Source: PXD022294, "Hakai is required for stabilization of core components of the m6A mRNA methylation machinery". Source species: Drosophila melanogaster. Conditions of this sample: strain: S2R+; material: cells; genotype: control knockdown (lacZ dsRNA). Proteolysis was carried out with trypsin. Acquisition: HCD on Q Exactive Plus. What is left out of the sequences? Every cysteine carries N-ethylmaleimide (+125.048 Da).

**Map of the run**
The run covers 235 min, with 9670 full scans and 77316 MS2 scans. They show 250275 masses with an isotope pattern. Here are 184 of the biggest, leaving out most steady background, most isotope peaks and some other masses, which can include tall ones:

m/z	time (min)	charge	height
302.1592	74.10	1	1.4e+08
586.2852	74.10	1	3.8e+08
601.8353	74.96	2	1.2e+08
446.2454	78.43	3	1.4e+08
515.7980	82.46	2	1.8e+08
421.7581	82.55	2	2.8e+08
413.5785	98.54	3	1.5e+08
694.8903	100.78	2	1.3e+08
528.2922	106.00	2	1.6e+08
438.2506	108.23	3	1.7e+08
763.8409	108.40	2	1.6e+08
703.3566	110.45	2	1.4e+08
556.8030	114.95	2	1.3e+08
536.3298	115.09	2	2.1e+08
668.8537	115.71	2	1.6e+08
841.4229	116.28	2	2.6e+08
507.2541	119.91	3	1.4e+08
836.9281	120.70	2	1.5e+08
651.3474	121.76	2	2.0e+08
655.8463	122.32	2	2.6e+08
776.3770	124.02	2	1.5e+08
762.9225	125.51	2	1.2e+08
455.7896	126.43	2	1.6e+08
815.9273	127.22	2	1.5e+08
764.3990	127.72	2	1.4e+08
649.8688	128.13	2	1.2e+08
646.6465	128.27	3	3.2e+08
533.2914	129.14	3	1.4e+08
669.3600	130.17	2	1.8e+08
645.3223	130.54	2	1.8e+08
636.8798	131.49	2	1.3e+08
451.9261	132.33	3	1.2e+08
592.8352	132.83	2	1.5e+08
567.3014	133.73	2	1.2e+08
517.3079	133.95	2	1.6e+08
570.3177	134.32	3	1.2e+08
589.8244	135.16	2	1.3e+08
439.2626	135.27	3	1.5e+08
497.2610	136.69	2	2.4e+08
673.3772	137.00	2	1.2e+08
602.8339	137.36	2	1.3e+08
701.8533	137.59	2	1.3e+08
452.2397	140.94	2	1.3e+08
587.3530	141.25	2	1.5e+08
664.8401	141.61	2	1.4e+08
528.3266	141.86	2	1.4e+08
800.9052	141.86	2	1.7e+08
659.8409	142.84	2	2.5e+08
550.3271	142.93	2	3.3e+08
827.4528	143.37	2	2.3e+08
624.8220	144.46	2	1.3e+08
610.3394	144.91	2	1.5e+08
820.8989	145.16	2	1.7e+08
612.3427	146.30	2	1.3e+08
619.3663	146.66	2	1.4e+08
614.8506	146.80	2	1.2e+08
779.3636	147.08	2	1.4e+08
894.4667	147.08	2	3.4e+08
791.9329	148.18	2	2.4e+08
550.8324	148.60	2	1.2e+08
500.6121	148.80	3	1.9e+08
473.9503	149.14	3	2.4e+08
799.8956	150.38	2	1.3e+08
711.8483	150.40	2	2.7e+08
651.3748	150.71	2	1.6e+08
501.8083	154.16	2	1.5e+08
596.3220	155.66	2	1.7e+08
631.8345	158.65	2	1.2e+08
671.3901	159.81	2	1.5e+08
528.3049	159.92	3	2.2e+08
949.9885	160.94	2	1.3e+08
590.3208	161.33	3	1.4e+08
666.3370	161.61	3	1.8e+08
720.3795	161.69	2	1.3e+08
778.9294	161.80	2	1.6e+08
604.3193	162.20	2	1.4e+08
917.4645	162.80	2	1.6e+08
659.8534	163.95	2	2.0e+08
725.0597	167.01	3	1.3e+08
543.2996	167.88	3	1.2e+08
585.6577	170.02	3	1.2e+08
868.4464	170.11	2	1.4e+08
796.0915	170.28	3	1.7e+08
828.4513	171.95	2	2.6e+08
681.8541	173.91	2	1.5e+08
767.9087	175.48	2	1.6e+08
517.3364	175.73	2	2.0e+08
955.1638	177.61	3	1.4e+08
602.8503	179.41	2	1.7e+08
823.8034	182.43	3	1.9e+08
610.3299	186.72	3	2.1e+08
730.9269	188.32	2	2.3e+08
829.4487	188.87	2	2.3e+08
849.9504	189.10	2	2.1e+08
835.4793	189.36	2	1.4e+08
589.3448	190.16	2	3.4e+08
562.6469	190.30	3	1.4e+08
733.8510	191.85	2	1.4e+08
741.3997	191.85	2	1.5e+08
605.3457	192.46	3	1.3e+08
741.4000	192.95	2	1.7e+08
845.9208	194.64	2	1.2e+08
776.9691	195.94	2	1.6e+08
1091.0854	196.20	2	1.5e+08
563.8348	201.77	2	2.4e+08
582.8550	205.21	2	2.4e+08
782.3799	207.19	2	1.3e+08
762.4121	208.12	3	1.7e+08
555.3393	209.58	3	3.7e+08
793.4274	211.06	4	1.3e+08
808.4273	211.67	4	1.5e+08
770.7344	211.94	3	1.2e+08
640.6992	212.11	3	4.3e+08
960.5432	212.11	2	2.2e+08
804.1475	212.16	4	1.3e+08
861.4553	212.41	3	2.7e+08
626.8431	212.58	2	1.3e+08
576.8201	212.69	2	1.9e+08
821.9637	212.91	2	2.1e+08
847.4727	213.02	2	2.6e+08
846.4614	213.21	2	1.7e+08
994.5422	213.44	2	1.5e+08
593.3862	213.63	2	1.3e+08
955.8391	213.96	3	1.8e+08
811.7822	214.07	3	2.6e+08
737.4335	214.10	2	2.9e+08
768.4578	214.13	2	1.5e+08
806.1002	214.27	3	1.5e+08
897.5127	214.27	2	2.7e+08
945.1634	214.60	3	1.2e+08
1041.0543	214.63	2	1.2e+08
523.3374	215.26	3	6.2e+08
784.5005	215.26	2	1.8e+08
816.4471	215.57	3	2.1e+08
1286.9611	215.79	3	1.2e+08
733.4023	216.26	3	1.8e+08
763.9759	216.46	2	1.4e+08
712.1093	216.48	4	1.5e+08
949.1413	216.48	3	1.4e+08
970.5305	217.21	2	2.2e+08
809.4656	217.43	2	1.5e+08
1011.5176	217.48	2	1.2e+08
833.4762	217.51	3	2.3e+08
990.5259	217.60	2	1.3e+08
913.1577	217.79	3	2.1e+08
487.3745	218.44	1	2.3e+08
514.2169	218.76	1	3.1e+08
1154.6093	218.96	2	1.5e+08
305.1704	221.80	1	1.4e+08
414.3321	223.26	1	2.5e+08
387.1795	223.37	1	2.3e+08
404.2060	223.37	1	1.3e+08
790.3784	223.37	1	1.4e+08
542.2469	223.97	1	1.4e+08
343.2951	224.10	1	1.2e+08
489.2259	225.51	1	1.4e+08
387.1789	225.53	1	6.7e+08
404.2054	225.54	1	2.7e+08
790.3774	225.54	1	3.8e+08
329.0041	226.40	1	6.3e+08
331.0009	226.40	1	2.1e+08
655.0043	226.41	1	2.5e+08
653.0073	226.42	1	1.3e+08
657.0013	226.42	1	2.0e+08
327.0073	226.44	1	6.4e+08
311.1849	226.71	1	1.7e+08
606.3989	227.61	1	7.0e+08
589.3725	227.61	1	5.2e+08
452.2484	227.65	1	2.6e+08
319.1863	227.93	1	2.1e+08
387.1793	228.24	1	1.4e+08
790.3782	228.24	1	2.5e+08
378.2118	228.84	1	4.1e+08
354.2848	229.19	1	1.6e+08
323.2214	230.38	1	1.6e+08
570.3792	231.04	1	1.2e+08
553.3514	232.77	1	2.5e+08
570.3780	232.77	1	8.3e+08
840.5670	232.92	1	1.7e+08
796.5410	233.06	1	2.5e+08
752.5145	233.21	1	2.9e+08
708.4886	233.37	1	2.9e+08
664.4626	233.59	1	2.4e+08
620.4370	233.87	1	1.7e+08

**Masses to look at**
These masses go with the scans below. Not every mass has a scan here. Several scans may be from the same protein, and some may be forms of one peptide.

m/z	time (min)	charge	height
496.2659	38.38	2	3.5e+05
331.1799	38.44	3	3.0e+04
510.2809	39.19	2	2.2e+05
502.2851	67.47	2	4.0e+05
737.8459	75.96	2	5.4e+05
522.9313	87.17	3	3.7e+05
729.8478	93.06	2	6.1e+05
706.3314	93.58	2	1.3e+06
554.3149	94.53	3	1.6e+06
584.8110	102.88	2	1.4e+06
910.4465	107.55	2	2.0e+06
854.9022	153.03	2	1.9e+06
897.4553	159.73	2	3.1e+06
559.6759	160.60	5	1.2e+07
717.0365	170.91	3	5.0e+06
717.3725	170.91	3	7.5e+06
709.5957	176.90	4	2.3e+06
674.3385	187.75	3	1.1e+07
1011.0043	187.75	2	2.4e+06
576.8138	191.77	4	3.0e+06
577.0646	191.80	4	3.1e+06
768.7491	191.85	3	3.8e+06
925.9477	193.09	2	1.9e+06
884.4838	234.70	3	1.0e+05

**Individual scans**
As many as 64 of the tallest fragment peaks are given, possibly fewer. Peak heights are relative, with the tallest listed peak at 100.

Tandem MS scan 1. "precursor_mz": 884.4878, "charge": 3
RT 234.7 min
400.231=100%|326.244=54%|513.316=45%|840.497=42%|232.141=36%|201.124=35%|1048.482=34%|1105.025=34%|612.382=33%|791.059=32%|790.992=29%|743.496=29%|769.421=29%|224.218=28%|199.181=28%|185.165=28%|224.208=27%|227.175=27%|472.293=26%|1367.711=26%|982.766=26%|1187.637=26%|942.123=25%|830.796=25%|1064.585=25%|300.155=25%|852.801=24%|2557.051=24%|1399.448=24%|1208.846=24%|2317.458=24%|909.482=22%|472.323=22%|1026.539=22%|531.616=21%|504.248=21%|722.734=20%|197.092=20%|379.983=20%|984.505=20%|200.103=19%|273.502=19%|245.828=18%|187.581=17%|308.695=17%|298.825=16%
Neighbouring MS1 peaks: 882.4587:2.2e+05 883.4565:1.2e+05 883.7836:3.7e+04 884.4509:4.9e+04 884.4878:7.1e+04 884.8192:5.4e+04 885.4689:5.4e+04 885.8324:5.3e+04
Peptide: no peptide assigned

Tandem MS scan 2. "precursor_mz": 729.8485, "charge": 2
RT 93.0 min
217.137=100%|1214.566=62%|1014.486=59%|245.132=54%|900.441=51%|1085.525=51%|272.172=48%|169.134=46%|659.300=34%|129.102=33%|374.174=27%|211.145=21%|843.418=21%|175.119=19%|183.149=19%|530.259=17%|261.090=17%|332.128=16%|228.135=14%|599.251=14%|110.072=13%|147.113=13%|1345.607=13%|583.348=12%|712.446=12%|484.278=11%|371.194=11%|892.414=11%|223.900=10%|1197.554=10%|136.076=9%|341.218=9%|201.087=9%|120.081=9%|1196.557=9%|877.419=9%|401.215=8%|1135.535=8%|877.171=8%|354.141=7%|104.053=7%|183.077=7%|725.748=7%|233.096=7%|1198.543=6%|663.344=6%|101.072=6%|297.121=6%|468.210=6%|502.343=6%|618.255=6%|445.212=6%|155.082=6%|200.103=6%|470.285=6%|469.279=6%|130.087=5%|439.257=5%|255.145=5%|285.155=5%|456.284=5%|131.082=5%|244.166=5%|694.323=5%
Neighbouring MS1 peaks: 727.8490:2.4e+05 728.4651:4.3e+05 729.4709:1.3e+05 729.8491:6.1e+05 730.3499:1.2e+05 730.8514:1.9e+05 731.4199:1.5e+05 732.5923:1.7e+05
Peptide: IMEANGLAEEEPR [high]
Marked peaks:
104.05 imm. M
175.12 y(1)
183.08 EA-H2O internal
201.09 EA internal
217.14 a(2)
233.10 ME-CO internal
245.13 b(2)
255.15 y(2)-NH3
261.09 ME internal
272.17 y(2)
285.16 NGL internal
332.13 MEA internal
371.19 GLAE internal
374.17 b(3)
401.22 y(3)
445.21 b(4)
530.26 y(4)
599.25 b(6)-NH3
659.30 y(5)
843.42 y(7)
900.44 y(8)
1014.49 y(9)
1085.53 y(10)
1196.56 y(11)-H2O
1197.55 y(11)-H2O+i
1214.57 y(11)
1345.61 y(12)

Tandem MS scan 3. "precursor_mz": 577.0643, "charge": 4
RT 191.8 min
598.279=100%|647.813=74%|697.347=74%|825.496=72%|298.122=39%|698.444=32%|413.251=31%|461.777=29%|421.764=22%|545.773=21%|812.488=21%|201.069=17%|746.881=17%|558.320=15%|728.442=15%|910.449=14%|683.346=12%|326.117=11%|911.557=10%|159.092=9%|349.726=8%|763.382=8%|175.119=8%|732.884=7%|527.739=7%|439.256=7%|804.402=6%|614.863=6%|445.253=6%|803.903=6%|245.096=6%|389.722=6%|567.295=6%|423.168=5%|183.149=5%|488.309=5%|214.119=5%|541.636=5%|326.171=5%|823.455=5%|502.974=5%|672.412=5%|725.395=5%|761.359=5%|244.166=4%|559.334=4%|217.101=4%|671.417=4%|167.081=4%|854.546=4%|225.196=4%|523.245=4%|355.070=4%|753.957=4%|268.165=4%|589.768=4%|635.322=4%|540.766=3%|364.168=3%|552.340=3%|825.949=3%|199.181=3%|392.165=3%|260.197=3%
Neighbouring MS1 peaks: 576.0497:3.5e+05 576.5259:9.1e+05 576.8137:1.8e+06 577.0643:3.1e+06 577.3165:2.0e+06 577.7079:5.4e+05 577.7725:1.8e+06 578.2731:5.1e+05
Peptide: RRQEPSYYDVVVNPIDLLK isolated at M+1 [fairly high]
Marked peaks:
214.12 VN internal
260.20 y(2)
326.17 PID internal
349.73 y(6)²⁺
439.26 PIDL internal
488.31 y(4)
540.77 b(8)²⁺
552.34 PIDLL internal
589.77 b(9)-NH3²⁺
598.28 b(9)²⁺
647.81 b(10)²⁺
697.35 b(11)²⁺
698.44 y(6)
746.88 b(12)²⁺
803.90 b(13)²⁺
804.40 b(13)²⁺+i
812.49 y(7)
911.56 y(8)

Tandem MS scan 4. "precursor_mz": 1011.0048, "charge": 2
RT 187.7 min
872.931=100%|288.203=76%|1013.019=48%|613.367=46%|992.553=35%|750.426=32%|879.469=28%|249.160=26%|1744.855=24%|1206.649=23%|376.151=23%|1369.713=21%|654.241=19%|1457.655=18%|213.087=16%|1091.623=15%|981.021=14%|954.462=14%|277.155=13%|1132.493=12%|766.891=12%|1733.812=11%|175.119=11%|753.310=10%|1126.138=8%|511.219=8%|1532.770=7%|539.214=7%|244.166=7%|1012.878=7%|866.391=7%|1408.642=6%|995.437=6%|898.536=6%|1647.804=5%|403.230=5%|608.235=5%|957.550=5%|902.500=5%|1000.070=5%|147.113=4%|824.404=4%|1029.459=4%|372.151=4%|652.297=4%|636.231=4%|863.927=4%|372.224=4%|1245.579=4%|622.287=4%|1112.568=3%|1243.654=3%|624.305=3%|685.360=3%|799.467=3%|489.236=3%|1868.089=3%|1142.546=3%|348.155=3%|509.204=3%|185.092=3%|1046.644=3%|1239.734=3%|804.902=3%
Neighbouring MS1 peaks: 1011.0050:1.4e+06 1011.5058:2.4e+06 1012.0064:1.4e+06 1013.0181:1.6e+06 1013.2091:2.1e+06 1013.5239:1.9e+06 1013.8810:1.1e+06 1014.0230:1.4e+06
Peptide: IYPDYYDVIEHPIDLR [high]
Marked peaks:
175.12 y(1)
185.09 PD-CO internal
213.09 PD internal
249.16 a(2)
277.16 b(2)
288.20 y(2)
376.15 YPD internal
403.23 y(3)
489.24 b(4)
539.21 YPDY internal
613.37 y(5)
624.31 a(5)
652.30 b(5)
654.24 PDYYD internal
685.36 y(11)²⁺
750.43 y(6)
753.31 PDYYDV internal
766.89 y(12)²⁺
824.40 y(13)²⁺
863.93 y(14)-H2O²⁺
872.93 y(14)²⁺
879.47 y(7)
954.46 y(15)²⁺
992.55 y(8)
1029.46 b(8)
1091.62 y(9)
1142.55 b(9)
1206.65 y(10)
1369.71 y(11)
1408.64 b(11)
1532.77 y(12)
1647.80 y(13)
1733.81 b(14)
1744.86 y(14)

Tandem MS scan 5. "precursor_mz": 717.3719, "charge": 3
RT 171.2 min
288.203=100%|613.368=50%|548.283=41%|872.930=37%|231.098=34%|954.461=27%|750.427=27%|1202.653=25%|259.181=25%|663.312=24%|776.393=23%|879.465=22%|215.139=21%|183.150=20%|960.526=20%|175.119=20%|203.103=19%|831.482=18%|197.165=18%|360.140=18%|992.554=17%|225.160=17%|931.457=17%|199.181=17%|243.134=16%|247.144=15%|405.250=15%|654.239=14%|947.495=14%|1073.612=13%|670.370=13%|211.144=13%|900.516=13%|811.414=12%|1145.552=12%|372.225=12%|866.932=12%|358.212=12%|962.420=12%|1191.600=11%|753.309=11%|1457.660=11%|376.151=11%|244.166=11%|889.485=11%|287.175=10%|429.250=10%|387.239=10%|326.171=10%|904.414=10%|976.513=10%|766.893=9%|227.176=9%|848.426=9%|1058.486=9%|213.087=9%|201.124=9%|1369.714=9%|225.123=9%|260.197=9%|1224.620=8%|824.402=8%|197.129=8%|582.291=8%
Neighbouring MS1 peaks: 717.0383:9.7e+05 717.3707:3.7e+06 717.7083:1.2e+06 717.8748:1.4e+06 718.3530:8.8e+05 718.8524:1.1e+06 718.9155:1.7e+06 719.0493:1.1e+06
Peptide: KIYPDYYDVIEHPIDLR isolated at M+1 [high]
Marked peaks:
175.12 y(1)
225.16 b(2)-NH3
288.20 y(2)
326.17 PID internal
376.15 YPD internal
387.24 b(3)-H2O
405.25 b(3)
582.29 y(14)³⁺
613.37 y(5)
654.24 PDYYD internal
750.43 y(6)
753.31 PDYYDV internal
766.89 y(12)²⁺
824.40 y(13)²⁺
872.93 y(14)²⁺
879.47 y(7)
931.46 b(15)²⁺
954.46 y(15)²⁺
992.55 y(8)
1058.49 b(8)
1073.61 y(9)-H2O
1369.71 y(11)

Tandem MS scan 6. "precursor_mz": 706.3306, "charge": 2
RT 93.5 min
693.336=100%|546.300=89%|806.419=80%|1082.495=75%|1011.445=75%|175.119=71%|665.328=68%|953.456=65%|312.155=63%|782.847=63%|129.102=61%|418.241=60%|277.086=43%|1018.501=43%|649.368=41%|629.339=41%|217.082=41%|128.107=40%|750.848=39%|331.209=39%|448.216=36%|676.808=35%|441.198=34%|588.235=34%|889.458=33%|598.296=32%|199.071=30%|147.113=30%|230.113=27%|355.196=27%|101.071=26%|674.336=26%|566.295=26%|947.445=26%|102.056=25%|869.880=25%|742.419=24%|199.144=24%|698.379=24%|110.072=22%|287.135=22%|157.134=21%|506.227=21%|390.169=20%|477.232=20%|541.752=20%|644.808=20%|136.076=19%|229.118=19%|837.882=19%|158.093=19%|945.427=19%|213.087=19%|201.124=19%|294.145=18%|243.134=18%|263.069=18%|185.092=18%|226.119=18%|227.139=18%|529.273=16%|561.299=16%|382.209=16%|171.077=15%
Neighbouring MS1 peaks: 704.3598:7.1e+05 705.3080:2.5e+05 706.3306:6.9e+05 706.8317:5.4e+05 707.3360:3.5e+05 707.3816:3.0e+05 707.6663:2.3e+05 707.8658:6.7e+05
Peptide: ESIEM[+15.9949]LM[+15.9949]QSGVR [high]
Marked peaks:
101.07 imm. Q
102.06 a(1)
158.09 y(1)-NH3
175.12 y(1)
199.07 b(2)-H2O
201.12 SI internal
217.08 b(2)
243.13 IE internal
277.09 EM[+15.9949] internal
312.16 b(3)-H2O
331.21 y(3)
390.17 IEM[+15.9949] internal
418.24 y(4)
441.20 b(4)-H2O
477.23 y(8)²⁺
529.27 y(5)-NH3
541.75 y(9)²⁺
546.30 y(5)
566.30 y(10)-CH4SO²⁺
588.24 b(5)-H2O
598.30 y(10)²⁺
629.34 y(6)-CH4SO
674.34 precursor-CH4SO²⁺
693.34 y(6)
742.42 y(7)-CH4SO
806.42 y(7)
889.46 y(8)-CH4SO
953.46 y(8)
1018.50 y(9)-CH4SO
1082.50 y(9)

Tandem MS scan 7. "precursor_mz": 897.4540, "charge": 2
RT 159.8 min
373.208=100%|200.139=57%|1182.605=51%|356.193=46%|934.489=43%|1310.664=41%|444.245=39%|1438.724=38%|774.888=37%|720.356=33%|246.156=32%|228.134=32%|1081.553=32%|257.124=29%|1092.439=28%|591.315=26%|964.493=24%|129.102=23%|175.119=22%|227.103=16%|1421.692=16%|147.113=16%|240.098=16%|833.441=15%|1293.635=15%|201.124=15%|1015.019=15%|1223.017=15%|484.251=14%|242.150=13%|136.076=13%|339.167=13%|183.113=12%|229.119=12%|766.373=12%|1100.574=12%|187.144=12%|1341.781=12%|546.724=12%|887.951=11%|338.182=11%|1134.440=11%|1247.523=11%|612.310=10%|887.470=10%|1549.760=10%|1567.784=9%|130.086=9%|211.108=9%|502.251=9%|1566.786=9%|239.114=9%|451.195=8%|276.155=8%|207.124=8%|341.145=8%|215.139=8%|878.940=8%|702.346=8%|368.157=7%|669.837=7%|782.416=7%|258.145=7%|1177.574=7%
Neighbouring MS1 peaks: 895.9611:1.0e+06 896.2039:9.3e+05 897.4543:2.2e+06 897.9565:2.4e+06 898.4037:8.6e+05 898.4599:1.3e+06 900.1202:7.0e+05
Peptide: NLQQQTFTIEFAPEK [high]
Marked peaks:
129.10 y(1)-H2O
130.09 y(1)-NH3
147.11 y(1)
187.14 TI-CO internal
200.14 a(2)
211.11 b(2)-NH3
215.14 TI internal
227.10 PE internal
228.13 b(2)
242.15 LQ internal
257.12 QQ internal
258.15 y(2)-H2O
276.16 y(2)
338.18 b(3)-H2O
339.17 b(3)-NH3
356.19 b(3)
373.21 y(3)
444.25 y(4)
484.25 b(4)
591.32 y(5)
612.31 b(5)
702.35 y(6)-H2O
720.36 y(6)
774.89 y(13)-H2O²⁺
833.44 y(7)
934.49 y(8)
1081.55 y(9)
1182.61 y(10)
1293.64 y(11)-NH3
1310.66 y(11)
1438.72 y(12)
1549.76 y(13)-NH3
1566.79 y(13)
1567.78 y(13)+i

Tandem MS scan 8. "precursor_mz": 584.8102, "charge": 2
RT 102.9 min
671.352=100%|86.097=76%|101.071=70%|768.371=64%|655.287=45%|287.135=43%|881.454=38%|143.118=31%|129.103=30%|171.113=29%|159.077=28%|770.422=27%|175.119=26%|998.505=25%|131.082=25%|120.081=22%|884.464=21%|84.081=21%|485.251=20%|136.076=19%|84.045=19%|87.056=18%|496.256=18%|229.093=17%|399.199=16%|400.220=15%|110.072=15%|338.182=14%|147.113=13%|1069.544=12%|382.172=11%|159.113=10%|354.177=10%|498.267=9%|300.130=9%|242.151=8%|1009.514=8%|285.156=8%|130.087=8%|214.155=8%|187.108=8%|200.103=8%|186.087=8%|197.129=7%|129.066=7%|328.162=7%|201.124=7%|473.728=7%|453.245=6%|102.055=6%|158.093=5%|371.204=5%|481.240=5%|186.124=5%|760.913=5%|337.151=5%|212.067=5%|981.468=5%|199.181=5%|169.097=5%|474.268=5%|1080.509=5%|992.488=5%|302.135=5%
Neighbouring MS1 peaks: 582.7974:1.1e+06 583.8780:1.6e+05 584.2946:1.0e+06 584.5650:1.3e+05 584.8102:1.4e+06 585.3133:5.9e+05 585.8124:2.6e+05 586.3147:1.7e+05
Peptide: VANNVSVFYR [high]
Marked peaks:
87.06 imm. N
120.08 imm. F
136.08 imm. Y
143.12 a(2)
158.09 y(1)-NH3
171.11 b(2)
175.12 y(1)
285.16 b(3)
300.13 ANN internal
328.16 NNV internal
338.18 y(2)
371.20 a(4)
382.17 b(4)-NH3
399.20 b(4)
400.22 NVSV internal
481.24 b(5)-NH3
485.25 y(3)
498.27 b(5)
671.35 y(5)
770.42 y(6)
884.46 y(7)
998.51 y(8)
1069.54 y(9)

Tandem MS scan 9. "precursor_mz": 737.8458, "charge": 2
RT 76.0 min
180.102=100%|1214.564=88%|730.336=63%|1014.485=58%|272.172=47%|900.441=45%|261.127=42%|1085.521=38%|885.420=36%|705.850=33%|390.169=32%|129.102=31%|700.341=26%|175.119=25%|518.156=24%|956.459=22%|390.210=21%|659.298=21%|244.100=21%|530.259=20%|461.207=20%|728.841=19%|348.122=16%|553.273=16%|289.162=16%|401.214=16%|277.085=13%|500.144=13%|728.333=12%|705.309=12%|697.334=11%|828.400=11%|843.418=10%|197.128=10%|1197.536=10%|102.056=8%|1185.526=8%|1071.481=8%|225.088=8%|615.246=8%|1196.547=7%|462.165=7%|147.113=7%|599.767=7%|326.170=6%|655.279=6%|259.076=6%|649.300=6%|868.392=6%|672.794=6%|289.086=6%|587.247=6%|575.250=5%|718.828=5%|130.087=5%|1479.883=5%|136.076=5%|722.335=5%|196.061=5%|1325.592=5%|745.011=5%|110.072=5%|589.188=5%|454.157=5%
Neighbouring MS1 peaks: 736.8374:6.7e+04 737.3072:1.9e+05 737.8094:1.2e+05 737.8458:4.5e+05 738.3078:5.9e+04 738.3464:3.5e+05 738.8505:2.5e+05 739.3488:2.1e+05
Relative to scan 2, the neutral mass is about 15.99 Da heavier. The peaks in common include that scan's y(3), y(4), y(5), y(7), y(8), y(9), y(10) and y(11). Shifted by that mass: scan 2's b(2) to 261.13, b(3) to 390.17, b(4) to 461.21.
Peptide: IM[+15.9949]EANGLAEEEPR [high]
Marked peaks:
102.06 imm. E
175.12 y(1)
197.13 b(2)-CH4SO
259.08 M[+15.9949]E-H2O internal
261.13 b(2)
272.17 y(2)
277.09 M[+15.9949]E internal
326.17 b(3)-CH4SO
348.12 M[+15.9949]EA internal
390.17 b(3)
401.21 y(3)
461.21 b(4)
462.17 M[+15.9949]EAN internal
530.26 y(4)
575.25 b(5)
615.25 b(6)-NH3
659.30 y(5)
672.79 y(12)-NH3²⁺
705.85 precursor-CH4SO²⁺
728.33 b(7)-NH3
728.84 precursor-H2O²⁺
730.34 y(6)
843.42 y(7)
900.44 y(8)
1014.49 y(9)
1085.52 y(10)
1196.55 y(11)-H2O
1197.54 y(11)-NH3
1214.56 y(11)

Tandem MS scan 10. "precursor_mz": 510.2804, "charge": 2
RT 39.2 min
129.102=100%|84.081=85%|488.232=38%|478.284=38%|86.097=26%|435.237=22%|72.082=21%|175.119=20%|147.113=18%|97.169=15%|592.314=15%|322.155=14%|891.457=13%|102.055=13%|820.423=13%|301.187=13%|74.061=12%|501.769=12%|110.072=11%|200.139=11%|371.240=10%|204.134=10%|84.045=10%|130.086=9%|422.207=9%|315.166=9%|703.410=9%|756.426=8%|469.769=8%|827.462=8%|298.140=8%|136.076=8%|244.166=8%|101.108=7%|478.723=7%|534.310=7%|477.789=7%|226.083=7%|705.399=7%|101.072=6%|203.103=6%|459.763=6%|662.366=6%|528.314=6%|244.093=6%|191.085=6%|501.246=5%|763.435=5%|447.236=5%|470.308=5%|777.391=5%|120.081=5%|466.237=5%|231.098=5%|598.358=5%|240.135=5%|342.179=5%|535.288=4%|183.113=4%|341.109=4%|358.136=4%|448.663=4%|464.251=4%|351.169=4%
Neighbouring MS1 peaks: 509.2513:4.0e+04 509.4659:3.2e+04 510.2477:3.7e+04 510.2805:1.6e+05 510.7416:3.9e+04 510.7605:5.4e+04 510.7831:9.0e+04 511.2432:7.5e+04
Peptide: KADIGIAM[+15.9949]GK [high]
Marked peaks:
84.08 imm. K-NH3
86.10 imm. L/I
101.11 a(1)
129.10 y(1)-H2O
130.09 y(1)-NH3
147.11 y(1)
183.11 b(2)-NH3
200.14 b(2)
204.13 y(2)
298.14 b(3)-NH3
315.17 b(3)
351.17 y(3)
422.21 y(4)
478.28 precursor-CH4SO²⁺
501.77 precursor-NH3²⁺
528.31 y(6)-CH4SO
535.29 y(5)
592.31 y(6)
598.36 b(6)
705.40 y(7)
756.43 y(8)-CH4SO
820.42 y(8)
827.46 y(9)-CH4SO
891.46 y(9)

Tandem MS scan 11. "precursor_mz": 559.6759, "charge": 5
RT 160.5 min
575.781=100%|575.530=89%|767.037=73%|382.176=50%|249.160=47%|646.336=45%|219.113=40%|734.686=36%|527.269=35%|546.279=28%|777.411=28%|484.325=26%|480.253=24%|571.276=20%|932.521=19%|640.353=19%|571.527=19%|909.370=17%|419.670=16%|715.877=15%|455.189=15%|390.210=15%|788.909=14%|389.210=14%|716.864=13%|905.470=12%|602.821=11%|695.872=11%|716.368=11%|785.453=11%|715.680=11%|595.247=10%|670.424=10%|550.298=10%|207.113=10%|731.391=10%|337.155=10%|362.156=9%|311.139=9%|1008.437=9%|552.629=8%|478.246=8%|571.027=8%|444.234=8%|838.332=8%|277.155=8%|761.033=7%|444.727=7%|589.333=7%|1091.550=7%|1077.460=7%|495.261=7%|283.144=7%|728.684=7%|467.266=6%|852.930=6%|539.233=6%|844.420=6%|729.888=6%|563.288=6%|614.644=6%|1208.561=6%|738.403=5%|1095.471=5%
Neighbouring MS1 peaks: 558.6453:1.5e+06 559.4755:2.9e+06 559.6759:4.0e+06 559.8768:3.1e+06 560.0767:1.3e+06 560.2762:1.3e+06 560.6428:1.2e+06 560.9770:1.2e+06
Peptide: AFYIPGSSEHQDAVSLWQHIHSQR isolated at M+1 [high]
Marked peaks:
219.11 b(2)
249.16 YI-CO internal
277.16 YI internal
283.14 FY-CO internal
311.14 FY internal
382.18 b(3)
389.21 y(6)²⁺
390.21 y(3)
444.23 y(7)-H2O²⁺
444.73 y(7)-NH3²⁺
467.27 a(4)
495.26 b(4)
527.27 y(4)
546.28 y(8)²⁺
595.25 PGSSEH internal
602.82 y(9)²⁺
614.64 y(15)³⁺
640.35 y(5)
646.34 y(10)²⁺
695.87 y(11)²⁺
715.68 y(18)³⁺
731.39 y(12)²⁺
734.69 y(19)³⁺
767.04 y(20)³⁺
777.41 y(6)
788.91 y(13)²⁺
844.42 y(14)-NH3²⁺
852.93 y(14)²⁺
905.47 y(7)
1091.55 y(8)

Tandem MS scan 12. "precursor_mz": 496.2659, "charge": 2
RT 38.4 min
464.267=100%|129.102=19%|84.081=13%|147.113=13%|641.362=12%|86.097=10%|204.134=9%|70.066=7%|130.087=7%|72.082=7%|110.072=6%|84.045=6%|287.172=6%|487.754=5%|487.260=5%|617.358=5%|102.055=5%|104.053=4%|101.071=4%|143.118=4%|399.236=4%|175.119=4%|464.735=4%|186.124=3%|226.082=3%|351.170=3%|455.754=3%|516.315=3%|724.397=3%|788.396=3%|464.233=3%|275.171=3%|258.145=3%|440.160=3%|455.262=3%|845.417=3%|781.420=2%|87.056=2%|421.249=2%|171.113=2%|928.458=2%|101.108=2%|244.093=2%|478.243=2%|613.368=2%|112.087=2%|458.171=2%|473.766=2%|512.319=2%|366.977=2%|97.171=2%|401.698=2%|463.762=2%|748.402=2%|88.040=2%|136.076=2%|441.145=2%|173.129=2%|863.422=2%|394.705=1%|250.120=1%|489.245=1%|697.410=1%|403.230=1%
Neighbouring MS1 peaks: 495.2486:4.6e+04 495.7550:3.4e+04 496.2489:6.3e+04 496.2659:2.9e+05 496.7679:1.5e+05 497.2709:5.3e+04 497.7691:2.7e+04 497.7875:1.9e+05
Peptide: RIELEM[+15.9949]GK [high]
Marked peaks:
84.05 imm. E-H2O
84.08 imm. K-NH3
86.10 imm. L/I
101.11 imm. K
102.06 imm. E
104.05 imm. M
112.09 imm. R-NH3
129.10 y(1)-H2O
130.09 y(1)-NH3
147.11 y(1)
186.12 y(2)-H2O
204.13 y(2)
287.17 y(3)-CH4SO
351.17 y(3)
394.71 b(6)²⁺
399.24 b(3)
464.27 precursor-CH4SO²⁺
487.26 precursor-H2O²⁺
487.75 precursor-NH3²⁺
512.32 b(4)
613.37 a(5)
641.36 b(5)
724.40 b(6)-CH4SO
781.42 b(7)-CH4SO
788.40 b(6)
845.42 b(7)

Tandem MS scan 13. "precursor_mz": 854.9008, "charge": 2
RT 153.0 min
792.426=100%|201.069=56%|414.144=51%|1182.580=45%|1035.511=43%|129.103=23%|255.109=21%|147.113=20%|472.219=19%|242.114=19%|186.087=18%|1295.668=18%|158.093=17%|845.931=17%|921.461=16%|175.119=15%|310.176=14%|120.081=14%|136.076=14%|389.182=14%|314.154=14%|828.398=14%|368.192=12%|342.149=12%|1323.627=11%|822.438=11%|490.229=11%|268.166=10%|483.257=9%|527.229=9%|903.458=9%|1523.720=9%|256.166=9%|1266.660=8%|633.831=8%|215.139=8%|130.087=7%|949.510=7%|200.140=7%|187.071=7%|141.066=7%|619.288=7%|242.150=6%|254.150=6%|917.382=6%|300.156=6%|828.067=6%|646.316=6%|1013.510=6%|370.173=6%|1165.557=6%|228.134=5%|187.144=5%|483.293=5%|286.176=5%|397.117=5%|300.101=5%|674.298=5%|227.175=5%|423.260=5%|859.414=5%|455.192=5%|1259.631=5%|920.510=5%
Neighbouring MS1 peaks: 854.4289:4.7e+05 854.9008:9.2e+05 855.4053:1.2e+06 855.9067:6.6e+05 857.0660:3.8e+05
Peptide: NACLFNEPGSQIYK [high]
Marked peaks:
120.08 imm. F
129.10 y(1)-H2O
130.09 y(1)-NH3
136.08 imm. Y
147.11 y(1)
158.09 a(2)
186.09 b(2)
242.11 PGS internal
242.15 QI internal
300.10 AC internal
310.18 y(2)
314.15 CL-CO internal
342.15 CL internal
370.17 PGSQ internal
397.12 b(3)-NH3
414.14 b(3)
423.26 y(3)
483.26 PGSQI internal
527.23 b(4)
646.32 PGSQIY internal
674.30 b(5)
792.43 y(7)
903.46 y(8)-H2O
917.38 b(7)
921.46 y(8)
1035.51 y(9)
1165.56 y(10)-NH3
1182.58 y(10)
1295.67 y(11)
1523.72 y(12)

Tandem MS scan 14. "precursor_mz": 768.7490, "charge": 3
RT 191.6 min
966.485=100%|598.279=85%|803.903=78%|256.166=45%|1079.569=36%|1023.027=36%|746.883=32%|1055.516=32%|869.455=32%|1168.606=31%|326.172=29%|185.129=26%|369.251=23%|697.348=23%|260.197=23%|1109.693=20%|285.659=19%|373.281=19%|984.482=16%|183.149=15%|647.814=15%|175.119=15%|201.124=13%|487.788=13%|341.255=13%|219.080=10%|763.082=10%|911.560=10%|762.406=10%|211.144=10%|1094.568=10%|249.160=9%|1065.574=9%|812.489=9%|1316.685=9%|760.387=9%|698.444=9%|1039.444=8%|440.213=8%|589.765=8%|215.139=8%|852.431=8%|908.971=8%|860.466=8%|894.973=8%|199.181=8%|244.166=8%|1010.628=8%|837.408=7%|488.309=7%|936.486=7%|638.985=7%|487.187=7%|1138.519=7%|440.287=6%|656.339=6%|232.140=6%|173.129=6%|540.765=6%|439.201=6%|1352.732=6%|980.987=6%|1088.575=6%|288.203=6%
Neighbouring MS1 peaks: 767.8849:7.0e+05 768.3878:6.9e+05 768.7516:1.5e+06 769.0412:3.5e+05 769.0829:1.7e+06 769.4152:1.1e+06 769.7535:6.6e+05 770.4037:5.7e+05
Peptide: RRQEPSYYDVVVNPIDLLK [high]
Marked peaks:
183.15 PI-CO internal
211.14 PI internal
260.20 y(2)
285.66 b(4)²⁺
326.17 PID internal
373.28 y(3)
440.21 NPID internal
488.31 y(4)
540.77 b(8)²⁺
589.77 b(9)-NH3²⁺
598.28 b(9)²⁺
647.81 b(10)²⁺
697.35 b(11)²⁺
698.44 y(6)
746.88 b(12)²⁺
763.08 precursor-NH3³⁺
803.90 b(13)²⁺
812.49 y(7)
852.43 b(14)²⁺
908.97 b(15)²⁺
911.56 y(8)
966.49 b(16)²⁺
1010.63 y(9)
1023.03 b(17)²⁺
1065.57 y(18)-H2O²⁺
1079.57 b(18)²⁺
1109.69 y(10)

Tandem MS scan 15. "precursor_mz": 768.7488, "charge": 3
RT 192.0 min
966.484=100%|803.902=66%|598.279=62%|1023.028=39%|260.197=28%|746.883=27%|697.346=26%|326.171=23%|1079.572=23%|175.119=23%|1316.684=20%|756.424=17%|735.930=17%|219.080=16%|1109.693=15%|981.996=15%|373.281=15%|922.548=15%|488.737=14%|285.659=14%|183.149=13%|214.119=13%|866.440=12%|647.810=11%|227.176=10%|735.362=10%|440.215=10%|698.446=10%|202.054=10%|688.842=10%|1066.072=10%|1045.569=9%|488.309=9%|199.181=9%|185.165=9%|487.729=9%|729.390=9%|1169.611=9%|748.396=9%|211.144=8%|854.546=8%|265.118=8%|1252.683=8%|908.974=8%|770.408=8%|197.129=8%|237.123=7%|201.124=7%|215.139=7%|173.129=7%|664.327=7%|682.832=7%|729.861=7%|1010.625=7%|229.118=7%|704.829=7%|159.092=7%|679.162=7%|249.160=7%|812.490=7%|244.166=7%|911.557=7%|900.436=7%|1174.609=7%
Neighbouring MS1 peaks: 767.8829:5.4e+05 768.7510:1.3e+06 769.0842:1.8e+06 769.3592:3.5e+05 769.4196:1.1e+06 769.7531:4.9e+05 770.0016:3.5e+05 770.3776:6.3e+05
The same precursor as scan 14 and at about the same time. The peaks in common include scan 14's y(2), y(3), y(4), y(6), y(7), y(8), y(9) and y(10).
Peptide: RRQEPSYYDVVVNPIDLLK [high]
Marked peaks:
183.15 PI-CO internal
199.18 LL-CO internal
201.12 ID-CO internal
211.14 PI internal
214.12 VN internal
227.18 LL internal
229.12 ID internal
260.20 y(2)
285.66 b(4)²⁺
326.17 PID internal
373.28 y(3)
440.22 NPID internal
488.31 y(4)
598.28 b(9)²⁺
647.81 b(10)²⁺
697.35 b(11)²⁺
698.45 y(6)
746.88 b(12)²⁺
803.90 b(13)²⁺
812.49 y(7)
900.44 b(7)-NH3
908.97 b(15)²⁺
911.56 y(8)
966.48 b(16)²⁺
1010.63 y(9)
1023.03 b(17)²⁺
1079.57 b(18)²⁺
1109.69 y(10)

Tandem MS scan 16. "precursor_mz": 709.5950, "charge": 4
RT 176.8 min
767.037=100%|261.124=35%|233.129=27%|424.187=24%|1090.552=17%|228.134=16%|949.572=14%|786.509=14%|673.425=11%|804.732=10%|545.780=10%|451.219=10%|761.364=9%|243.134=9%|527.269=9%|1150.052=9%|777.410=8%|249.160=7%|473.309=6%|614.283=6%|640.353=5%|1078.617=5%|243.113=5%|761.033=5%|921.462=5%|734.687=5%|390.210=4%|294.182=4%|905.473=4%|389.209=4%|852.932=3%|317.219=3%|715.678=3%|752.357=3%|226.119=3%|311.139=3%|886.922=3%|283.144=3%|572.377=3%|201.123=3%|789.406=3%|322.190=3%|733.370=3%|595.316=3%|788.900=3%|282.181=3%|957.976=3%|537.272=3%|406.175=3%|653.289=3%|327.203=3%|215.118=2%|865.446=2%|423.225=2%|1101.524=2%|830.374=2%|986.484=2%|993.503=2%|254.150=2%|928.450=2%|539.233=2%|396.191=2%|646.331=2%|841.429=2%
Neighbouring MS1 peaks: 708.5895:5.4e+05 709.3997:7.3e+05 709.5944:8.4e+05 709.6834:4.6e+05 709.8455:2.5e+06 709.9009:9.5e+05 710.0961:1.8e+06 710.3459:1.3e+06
Peptide: [+42.0106]-AFYIPGSSEHQDAVSLWQHIHSQR [medium]
Marked peaks:
201.12 SL internal
233.13 a(2)
243.11 b(2)-H2O
261.12 b(2)
283.14 FY-CO internal
311.14 FY internal
389.21 y(6)²⁺
390.21 y(3)
396.19 a(3)
406.18 b(3)-H2O
424.19 b(3)
527.27 y(4)
537.27 b(4)
640.35 y(5)
646.33 y(10)²⁺
715.68 y(18)³⁺
734.69 y(19)³⁺
767.04 y(20)³⁺
777.41 y(6)
788.90 y(13)²⁺
789.41 y(13)²⁺+i
804.73 y(21)³⁺
852.93 y(14)²⁺
905.47 y(7)
921.46 y(15)²⁺
1101.52 y(19)²⁺
1150.05 y(20)²⁺

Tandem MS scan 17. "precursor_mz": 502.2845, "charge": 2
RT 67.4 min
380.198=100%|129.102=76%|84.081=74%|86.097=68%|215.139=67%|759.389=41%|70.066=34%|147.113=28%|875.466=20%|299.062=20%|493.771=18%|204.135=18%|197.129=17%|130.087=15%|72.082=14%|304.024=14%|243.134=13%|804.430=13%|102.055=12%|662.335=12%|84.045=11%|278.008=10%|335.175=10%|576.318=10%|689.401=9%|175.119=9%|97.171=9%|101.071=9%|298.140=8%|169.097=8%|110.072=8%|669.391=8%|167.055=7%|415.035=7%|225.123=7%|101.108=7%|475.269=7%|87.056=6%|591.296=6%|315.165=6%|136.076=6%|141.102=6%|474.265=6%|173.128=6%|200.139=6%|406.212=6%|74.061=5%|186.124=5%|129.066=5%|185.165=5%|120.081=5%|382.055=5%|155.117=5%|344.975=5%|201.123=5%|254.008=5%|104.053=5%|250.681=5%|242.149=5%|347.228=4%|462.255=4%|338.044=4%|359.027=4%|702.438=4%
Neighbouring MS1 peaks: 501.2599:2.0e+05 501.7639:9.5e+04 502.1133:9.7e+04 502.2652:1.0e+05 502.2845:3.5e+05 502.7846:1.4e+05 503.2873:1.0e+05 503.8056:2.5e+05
Compared with scan 10, the neutral mass is about 15.99 Da lighter. Shared peaks include scan 10's b(2), b(3), y(1) and y(2). Shifted by that mass: scan 10's y(3) to 335.18, y(4) to 406.21, y(6) to 576.32, y(7) to 689.40, y(8) to 804.43.
Peptide: KADIGIAMGK [high]
Marked peaks:
84.08 imm. K-NH3
86.10 imm. L/I
101.11 a(1)
104.05 imm. M
129.10 y(1)-H2O
130.09 y(1)-NH3
147.11 y(1)
186.12 y(2)-H2O
200.14 b(2)
204.14 y(2)
242.15 GIA internal
298.14 b(3)-NH3
315.17 b(3)
335.18 y(3)
406.21 y(4)
493.77 precursor-NH3²⁺
576.32 y(6)
669.39 b(7)
689.40 y(7)
804.43 y(8)
875.47 y(9)
Further peaks fit a co-eluting peptide: EIPAEDSIK, 2+, precursor 501.26. Ions: b(2) 243.13, y(3) 347.23, y(4) 462.26, y(5) 591.30, y(6) 662.34, y(7) 759.39

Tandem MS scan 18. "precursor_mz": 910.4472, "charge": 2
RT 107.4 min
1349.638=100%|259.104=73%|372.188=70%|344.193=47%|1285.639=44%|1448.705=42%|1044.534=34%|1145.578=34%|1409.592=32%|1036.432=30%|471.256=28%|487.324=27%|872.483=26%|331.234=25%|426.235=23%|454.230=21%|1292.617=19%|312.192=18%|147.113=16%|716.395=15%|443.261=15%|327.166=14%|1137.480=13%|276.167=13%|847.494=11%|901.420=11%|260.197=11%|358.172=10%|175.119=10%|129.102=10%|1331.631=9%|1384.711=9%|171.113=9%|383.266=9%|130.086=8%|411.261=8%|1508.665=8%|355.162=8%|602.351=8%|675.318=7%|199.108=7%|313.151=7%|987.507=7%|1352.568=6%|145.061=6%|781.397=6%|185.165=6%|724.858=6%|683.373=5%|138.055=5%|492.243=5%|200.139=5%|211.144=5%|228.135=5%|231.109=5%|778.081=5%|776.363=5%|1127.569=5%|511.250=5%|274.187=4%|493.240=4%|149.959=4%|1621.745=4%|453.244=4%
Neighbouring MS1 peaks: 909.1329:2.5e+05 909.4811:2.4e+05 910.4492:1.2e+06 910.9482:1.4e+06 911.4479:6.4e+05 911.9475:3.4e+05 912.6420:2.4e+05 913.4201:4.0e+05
Peptide: SGNIVGM[+15.9949]TGDGVNDGVALK [high]
Marked peaks:
129.10 y(1)-H2O
130.09 y(1)-NH3
145.06 b(2)
147.11 y(1)
171.11 VA internal
200.14 NI-CO internal
228.14 NI internal
231.11 a(3)
259.10 b(3)
260.20 y(2)
331.23 y(3)
344.19 a(4)
355.16 b(4)-NH3
372.19 b(4)
443.26 a(5)
453.24 b(5)-H2O
454.23 b(5)-NH3
471.26 b(5)
487.32 y(5)
511.25 b(6)-NH3
602.35 y(6)
675.32 b(7)
716.40 y(7)
724.86 y(15)²⁺
776.36 b(8)
781.40 y(16)²⁺
872.48 y(9)
987.51 y(10)
1044.53 y(11)
1127.57 y(12)-H2O
1145.58 y(12)
1285.64 y(14)-CH4SO
1292.62 y(13)
1331.63 y(14)-H2O
1349.64 y(14)
1384.71 y(15)-CH4SO
1448.71 y(15)

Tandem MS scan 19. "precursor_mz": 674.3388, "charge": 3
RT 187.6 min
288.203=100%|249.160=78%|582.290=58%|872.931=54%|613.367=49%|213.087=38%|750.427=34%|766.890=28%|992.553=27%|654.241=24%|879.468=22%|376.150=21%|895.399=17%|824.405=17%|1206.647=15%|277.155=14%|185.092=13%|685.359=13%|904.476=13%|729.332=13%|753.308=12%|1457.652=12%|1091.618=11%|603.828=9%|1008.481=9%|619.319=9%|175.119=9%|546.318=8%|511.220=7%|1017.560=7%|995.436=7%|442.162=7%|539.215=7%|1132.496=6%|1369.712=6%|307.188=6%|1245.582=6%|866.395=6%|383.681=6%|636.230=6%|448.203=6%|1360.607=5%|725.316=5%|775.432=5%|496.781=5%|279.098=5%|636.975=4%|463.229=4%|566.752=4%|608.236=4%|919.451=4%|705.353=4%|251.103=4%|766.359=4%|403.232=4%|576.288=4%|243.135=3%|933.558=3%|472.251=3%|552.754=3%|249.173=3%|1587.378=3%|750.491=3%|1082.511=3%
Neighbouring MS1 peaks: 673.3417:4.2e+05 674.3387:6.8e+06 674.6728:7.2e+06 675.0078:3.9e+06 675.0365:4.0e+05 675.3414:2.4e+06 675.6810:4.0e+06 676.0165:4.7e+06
Same neutral mass as scan 4, at another charge and at about the same time. The peaks in common include that scan's y(8), y(9), y(10), y(11), y(11)²⁺, y(12)²⁺, y(13)²⁺ and y(14)²⁺.
Peptide: IYPDYYDVIEHPIDLR [high]
Marked peaks:
175.12 y(1)
185.09 PD-CO internal
213.09 PD internal
243.14 IE internal
249.16 a(2)
251.10 DY-CO internal
277.16 b(2)
279.10 DY internal
288.20 y(2)
307.19 y(5)²⁺
376.15 YPD internal
403.23 y(3)
442.16 DYY internal
463.23 HPID internal
496.78 y(8)²⁺
539.22 YPDY internal
546.32 y(9)²⁺
582.29 y(14)³⁺
603.83 y(10)²⁺
613.37 y(5)
654.24 PDYYD internal
685.36 y(11)²⁺
750.43 y(6)
753.31 PDYYDV internal
766.89 y(12)²⁺
824.41 y(13)²⁺
872.93 y(14)²⁺
879.47 y(7)
992.55 y(8)
1091.62 y(9)
1206.65 y(10)
1369.71 y(11)

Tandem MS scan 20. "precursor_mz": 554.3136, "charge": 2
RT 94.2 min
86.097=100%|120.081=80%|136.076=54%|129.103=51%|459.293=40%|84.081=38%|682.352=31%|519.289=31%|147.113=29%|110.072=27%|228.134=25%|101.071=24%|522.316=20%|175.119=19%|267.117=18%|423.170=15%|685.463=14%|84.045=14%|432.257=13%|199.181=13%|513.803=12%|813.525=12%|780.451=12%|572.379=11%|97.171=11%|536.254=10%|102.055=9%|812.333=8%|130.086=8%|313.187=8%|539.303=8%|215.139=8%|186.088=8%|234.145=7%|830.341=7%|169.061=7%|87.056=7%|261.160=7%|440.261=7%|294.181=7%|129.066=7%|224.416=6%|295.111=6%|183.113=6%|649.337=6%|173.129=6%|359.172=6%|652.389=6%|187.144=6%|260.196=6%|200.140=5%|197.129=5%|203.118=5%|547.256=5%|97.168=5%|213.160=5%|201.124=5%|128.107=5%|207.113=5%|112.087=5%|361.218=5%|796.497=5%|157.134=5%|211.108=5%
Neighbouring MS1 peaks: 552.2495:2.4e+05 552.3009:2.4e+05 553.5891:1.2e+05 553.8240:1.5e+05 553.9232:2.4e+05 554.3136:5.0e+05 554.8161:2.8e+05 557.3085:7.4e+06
Peptide: M[+15.9949]FQLLPSKK [high]
Marked peaks:
84.05 imm. Q-NH3
84.08 imm. K-NH3
86.10 imm. L/I
101.07 imm. Q
120.08 imm. F
129.10 y(1)-H2O
130.09 y(1)-NH3
147.11 y(1)
267.12 a(2)
295.11 b(2)
313.19 PSK internal
359.17 b(3)-CH4SO
423.17 b(3)
459.29 y(4)
522.32 precursor-CH4SO²⁺
536.25 b(4)
572.38 y(5)
649.34 b(5)
685.46 y(6)
796.50 y(7)-NH3
813.53 y(7)
Further peaks fit a co-eluting peptide: QFHTDNSFYSASVR, 3+, precursor 553.59. Ions: y(1) 175.12, y(3) 361.22, y(4) 432.26, y(5) 519.29, y(6) 682.35, b(7) 830.34

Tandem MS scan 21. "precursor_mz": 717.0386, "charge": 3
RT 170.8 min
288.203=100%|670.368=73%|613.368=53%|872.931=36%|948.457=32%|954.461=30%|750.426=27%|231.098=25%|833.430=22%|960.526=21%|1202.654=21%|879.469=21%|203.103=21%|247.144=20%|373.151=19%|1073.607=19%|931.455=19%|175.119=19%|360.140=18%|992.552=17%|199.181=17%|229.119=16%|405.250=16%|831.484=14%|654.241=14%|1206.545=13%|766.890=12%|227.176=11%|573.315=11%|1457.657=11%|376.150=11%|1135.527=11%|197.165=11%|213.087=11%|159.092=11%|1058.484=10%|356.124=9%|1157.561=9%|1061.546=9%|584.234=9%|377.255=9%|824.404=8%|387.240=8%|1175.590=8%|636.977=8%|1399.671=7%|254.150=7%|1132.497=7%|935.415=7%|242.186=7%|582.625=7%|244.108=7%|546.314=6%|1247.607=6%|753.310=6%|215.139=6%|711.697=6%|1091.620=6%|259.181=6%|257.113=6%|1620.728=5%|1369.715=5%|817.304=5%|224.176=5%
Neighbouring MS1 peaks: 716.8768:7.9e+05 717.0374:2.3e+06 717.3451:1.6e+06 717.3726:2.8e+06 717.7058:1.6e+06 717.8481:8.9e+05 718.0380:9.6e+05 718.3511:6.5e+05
Compared with scan 4, the neutral mass is about 128.10 Da heavier. The peaks in common include scan 4's y(7), y(8), y(9), y(11), y(12)²⁺, y(13)²⁺, y(14)²⁺ and y(15)²⁺. Moved by the same mass: that scan's b(2) to 405.25 (b(3) here), b(8) to 1157.56 (b(9) here).
Peptide: KIYPDYYDVIEHPIDLR [high]
Marked peaks:
175.12 y(1)
213.09 PD internal
224.18 b(2)-H2O
229.12 ID internal
242.19 b(2)
288.20 y(2)
376.15 YPD internal
377.26 a(3)
387.24 b(3)-H2O
405.25 b(3)
546.31 y(9)²⁺
613.37 y(5)
654.24 PDYYD internal
750.43 y(6)
753.31 PDYYDV internal
766.89 y(12)²⁺
824.40 y(13)²⁺
872.93 y(14)²⁺
879.47 y(7)
931.46 b(15)²⁺
954.46 y(15)²⁺
992.55 y(8)
1058.48 b(8)
1073.61 y(9)-H2O
1091.62 y(9)
1157.56 b(9)
1369.72 y(11)
1399.67 b(11)
Further peaks fit a co-eluting peptide: WGEIDYPPPFGR, 2+, precursor 717.35. Ions: b(2) 244.11, b(3) 373.15, y(5) 573.32, y(6) 670.37, y(7) 833.43, y(8) 948.46, y(9) 1061.55, y(11) 1247.61

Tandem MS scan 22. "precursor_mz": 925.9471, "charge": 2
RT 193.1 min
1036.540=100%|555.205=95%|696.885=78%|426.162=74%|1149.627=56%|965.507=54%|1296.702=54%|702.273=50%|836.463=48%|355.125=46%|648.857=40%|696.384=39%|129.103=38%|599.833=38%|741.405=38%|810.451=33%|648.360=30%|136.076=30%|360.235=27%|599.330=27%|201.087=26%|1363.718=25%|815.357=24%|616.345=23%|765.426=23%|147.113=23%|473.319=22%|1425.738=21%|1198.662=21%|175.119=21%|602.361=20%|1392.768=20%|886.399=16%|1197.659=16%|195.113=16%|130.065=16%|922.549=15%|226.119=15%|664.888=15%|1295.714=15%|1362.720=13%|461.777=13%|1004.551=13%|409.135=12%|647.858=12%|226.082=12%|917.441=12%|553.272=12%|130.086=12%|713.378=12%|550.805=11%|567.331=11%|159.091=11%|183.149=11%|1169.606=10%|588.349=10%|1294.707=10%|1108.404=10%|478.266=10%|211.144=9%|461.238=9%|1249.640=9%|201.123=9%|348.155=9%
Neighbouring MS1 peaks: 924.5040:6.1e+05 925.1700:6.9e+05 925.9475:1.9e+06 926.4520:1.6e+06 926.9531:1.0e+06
Peptide: [-17.0265]-QNEAEFLAEAYEIGRK [high]
Marked peaks:
129.10 y(1)-H2O
130.09 y(1)-NH3
136.08 imm. Y
147.11 y(1)
201.09 EA internal
226.08 b(2)
348.16 AEF internal
355.13 b(3)
360.24 y(3)
409.14 b(4)-NH3
426.16 b(4)
461.24 AEFL internal
473.32 y(4)
555.21 b(5)
602.36 y(5)
648.86 y(11)²⁺
702.27 b(6)
713.38 y(12)²⁺
765.43 y(6)
815.36 b(7)
836.46 y(7)
886.40 b(8)
917.44 precursor-NH3²⁺
965.51 y(8)
1036.54 y(9)
1149.63 y(10)
1296.70 y(11)
1425.74 y(12)

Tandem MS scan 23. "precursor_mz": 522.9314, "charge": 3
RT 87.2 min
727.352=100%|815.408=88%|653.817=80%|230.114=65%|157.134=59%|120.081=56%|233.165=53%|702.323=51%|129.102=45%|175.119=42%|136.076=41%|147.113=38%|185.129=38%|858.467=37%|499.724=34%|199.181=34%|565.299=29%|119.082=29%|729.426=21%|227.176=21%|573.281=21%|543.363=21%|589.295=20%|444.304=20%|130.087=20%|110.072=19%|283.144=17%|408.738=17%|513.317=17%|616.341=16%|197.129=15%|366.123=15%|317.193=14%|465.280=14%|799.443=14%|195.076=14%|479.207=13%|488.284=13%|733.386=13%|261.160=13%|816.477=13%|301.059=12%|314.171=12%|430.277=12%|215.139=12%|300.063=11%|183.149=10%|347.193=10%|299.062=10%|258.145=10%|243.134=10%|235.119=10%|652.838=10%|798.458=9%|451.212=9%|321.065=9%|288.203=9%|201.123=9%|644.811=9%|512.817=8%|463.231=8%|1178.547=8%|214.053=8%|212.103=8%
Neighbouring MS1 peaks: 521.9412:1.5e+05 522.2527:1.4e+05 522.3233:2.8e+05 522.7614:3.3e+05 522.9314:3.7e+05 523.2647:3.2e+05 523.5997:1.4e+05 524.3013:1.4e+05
Peptide: IFEERGPEYVAEK [fairly high]
Marked peaks:
120.08 imm. F
129.10 y(1)-H2O
130.09 y(1)-NH3
136.08 imm. Y
147.11 y(1)
233.17 a(2)
258.15 y(2)-H2O
261.16 b(2)
347.19 y(3)
589.30 y(10)²⁺
644.81 y(11)-H2O²⁺
653.82 y(11)²⁺
702.32 b(12)-NH3²⁺
727.35 y(12)²⁺
Further peaks fit a co-eluting peptide: ALEIQNNLK, 2+, precursor 521.80. Ions: b(2) 185.13, b(3) 314.17, y(4) 488.28, y(5) 616.34, y(6) 729.43, y(7) 858.47

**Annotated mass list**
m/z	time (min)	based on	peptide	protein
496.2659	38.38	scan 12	RIELEM[+15.9949]GK	polybromo-RA
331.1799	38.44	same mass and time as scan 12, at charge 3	RIELEM[+15.9949]GK	polybromo-RA
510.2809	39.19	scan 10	KADIGIAM[+15.9949]GK	SPoCk
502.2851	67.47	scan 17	KADIGIAMGK	SPoCk
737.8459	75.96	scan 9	IM[+15.9949]EANGLAEEEPR	polybromo-RA
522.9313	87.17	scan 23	IFEERGPEYVAEK	Rad23
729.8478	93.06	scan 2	IMEANGLAEEEPR	polybromo-RA
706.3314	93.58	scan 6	ESIEM[+15.9949]LM[+15.9949]QSGVR	SPoCk
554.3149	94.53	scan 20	M[+15.9949]FQLLPSKK	polybromo-RA
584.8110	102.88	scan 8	VANNVSVFYR	SPoCk
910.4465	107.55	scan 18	SGNIVGM[+15.9949]TGDGVNDGVALK	SPoCk
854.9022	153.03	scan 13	NACLFNEPGSQIYK	polybromo-RA
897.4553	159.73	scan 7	NLQQQTFTIEFAPEK	Rad23
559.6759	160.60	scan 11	AFYIPGSSEHQDAVSLWQHIHSQR isolated at M+1	polybromo-RA
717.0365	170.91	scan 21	KIYPDYYDVIEHPIDLR	polybromo-RA
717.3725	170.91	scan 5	KIYPDYYDVIEHPIDLR isolated at M+1	polybromo-RA
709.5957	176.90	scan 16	[+42.0106]-AFYIPGSSEHQDAVSLWQHIHSQR (uncertain)	polybromo-RA, if the peptide is right
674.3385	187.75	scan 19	IYPDYYDVIEHPIDLR	polybromo-RA
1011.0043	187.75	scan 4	IYPDYYDVIEHPIDLR	polybromo-RA
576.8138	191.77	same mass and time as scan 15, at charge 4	RRQEPSYYDVVVNPIDLLK	polybromo-RA
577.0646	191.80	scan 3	RRQEPSYYDVVVNPIDLLK isolated at M+1	polybromo-RA
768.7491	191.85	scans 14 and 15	RRQEPSYYDVVVNPIDLLK	polybromo-RA
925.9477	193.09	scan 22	[-17.0265]-QNEAEFLAEAYEIGRK	SPoCk
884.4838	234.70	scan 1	unassigned	-

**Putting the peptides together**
- Scans 2, 3, 4, 5, 9, 11, 12, 13, 14, 15, 19, 20 and 21: 8 peptides of FI03643p (polybromo-RA, B7FNJ0). These scans cover residues 106-124, 153-176, 179-191, 243-267, 294-307 and 320-327 of its 1680 residues. Scan 16 may belong here too.
- Scans 6, 8, 10, 17, 18 and 22: 5 peptides of P-type Ca(2+) transporter (SPoCk, M9PG15). These scans cover residues 591-606, 640-651, 754-763 and 779-807 of its 1062 residues.
- Scans 7 and 23: 2 peptides of UV excision repair protein RAD23 (Rad23, Q9XZE0). These scans cover residues 7-21 and 30-42 of its 414 residues.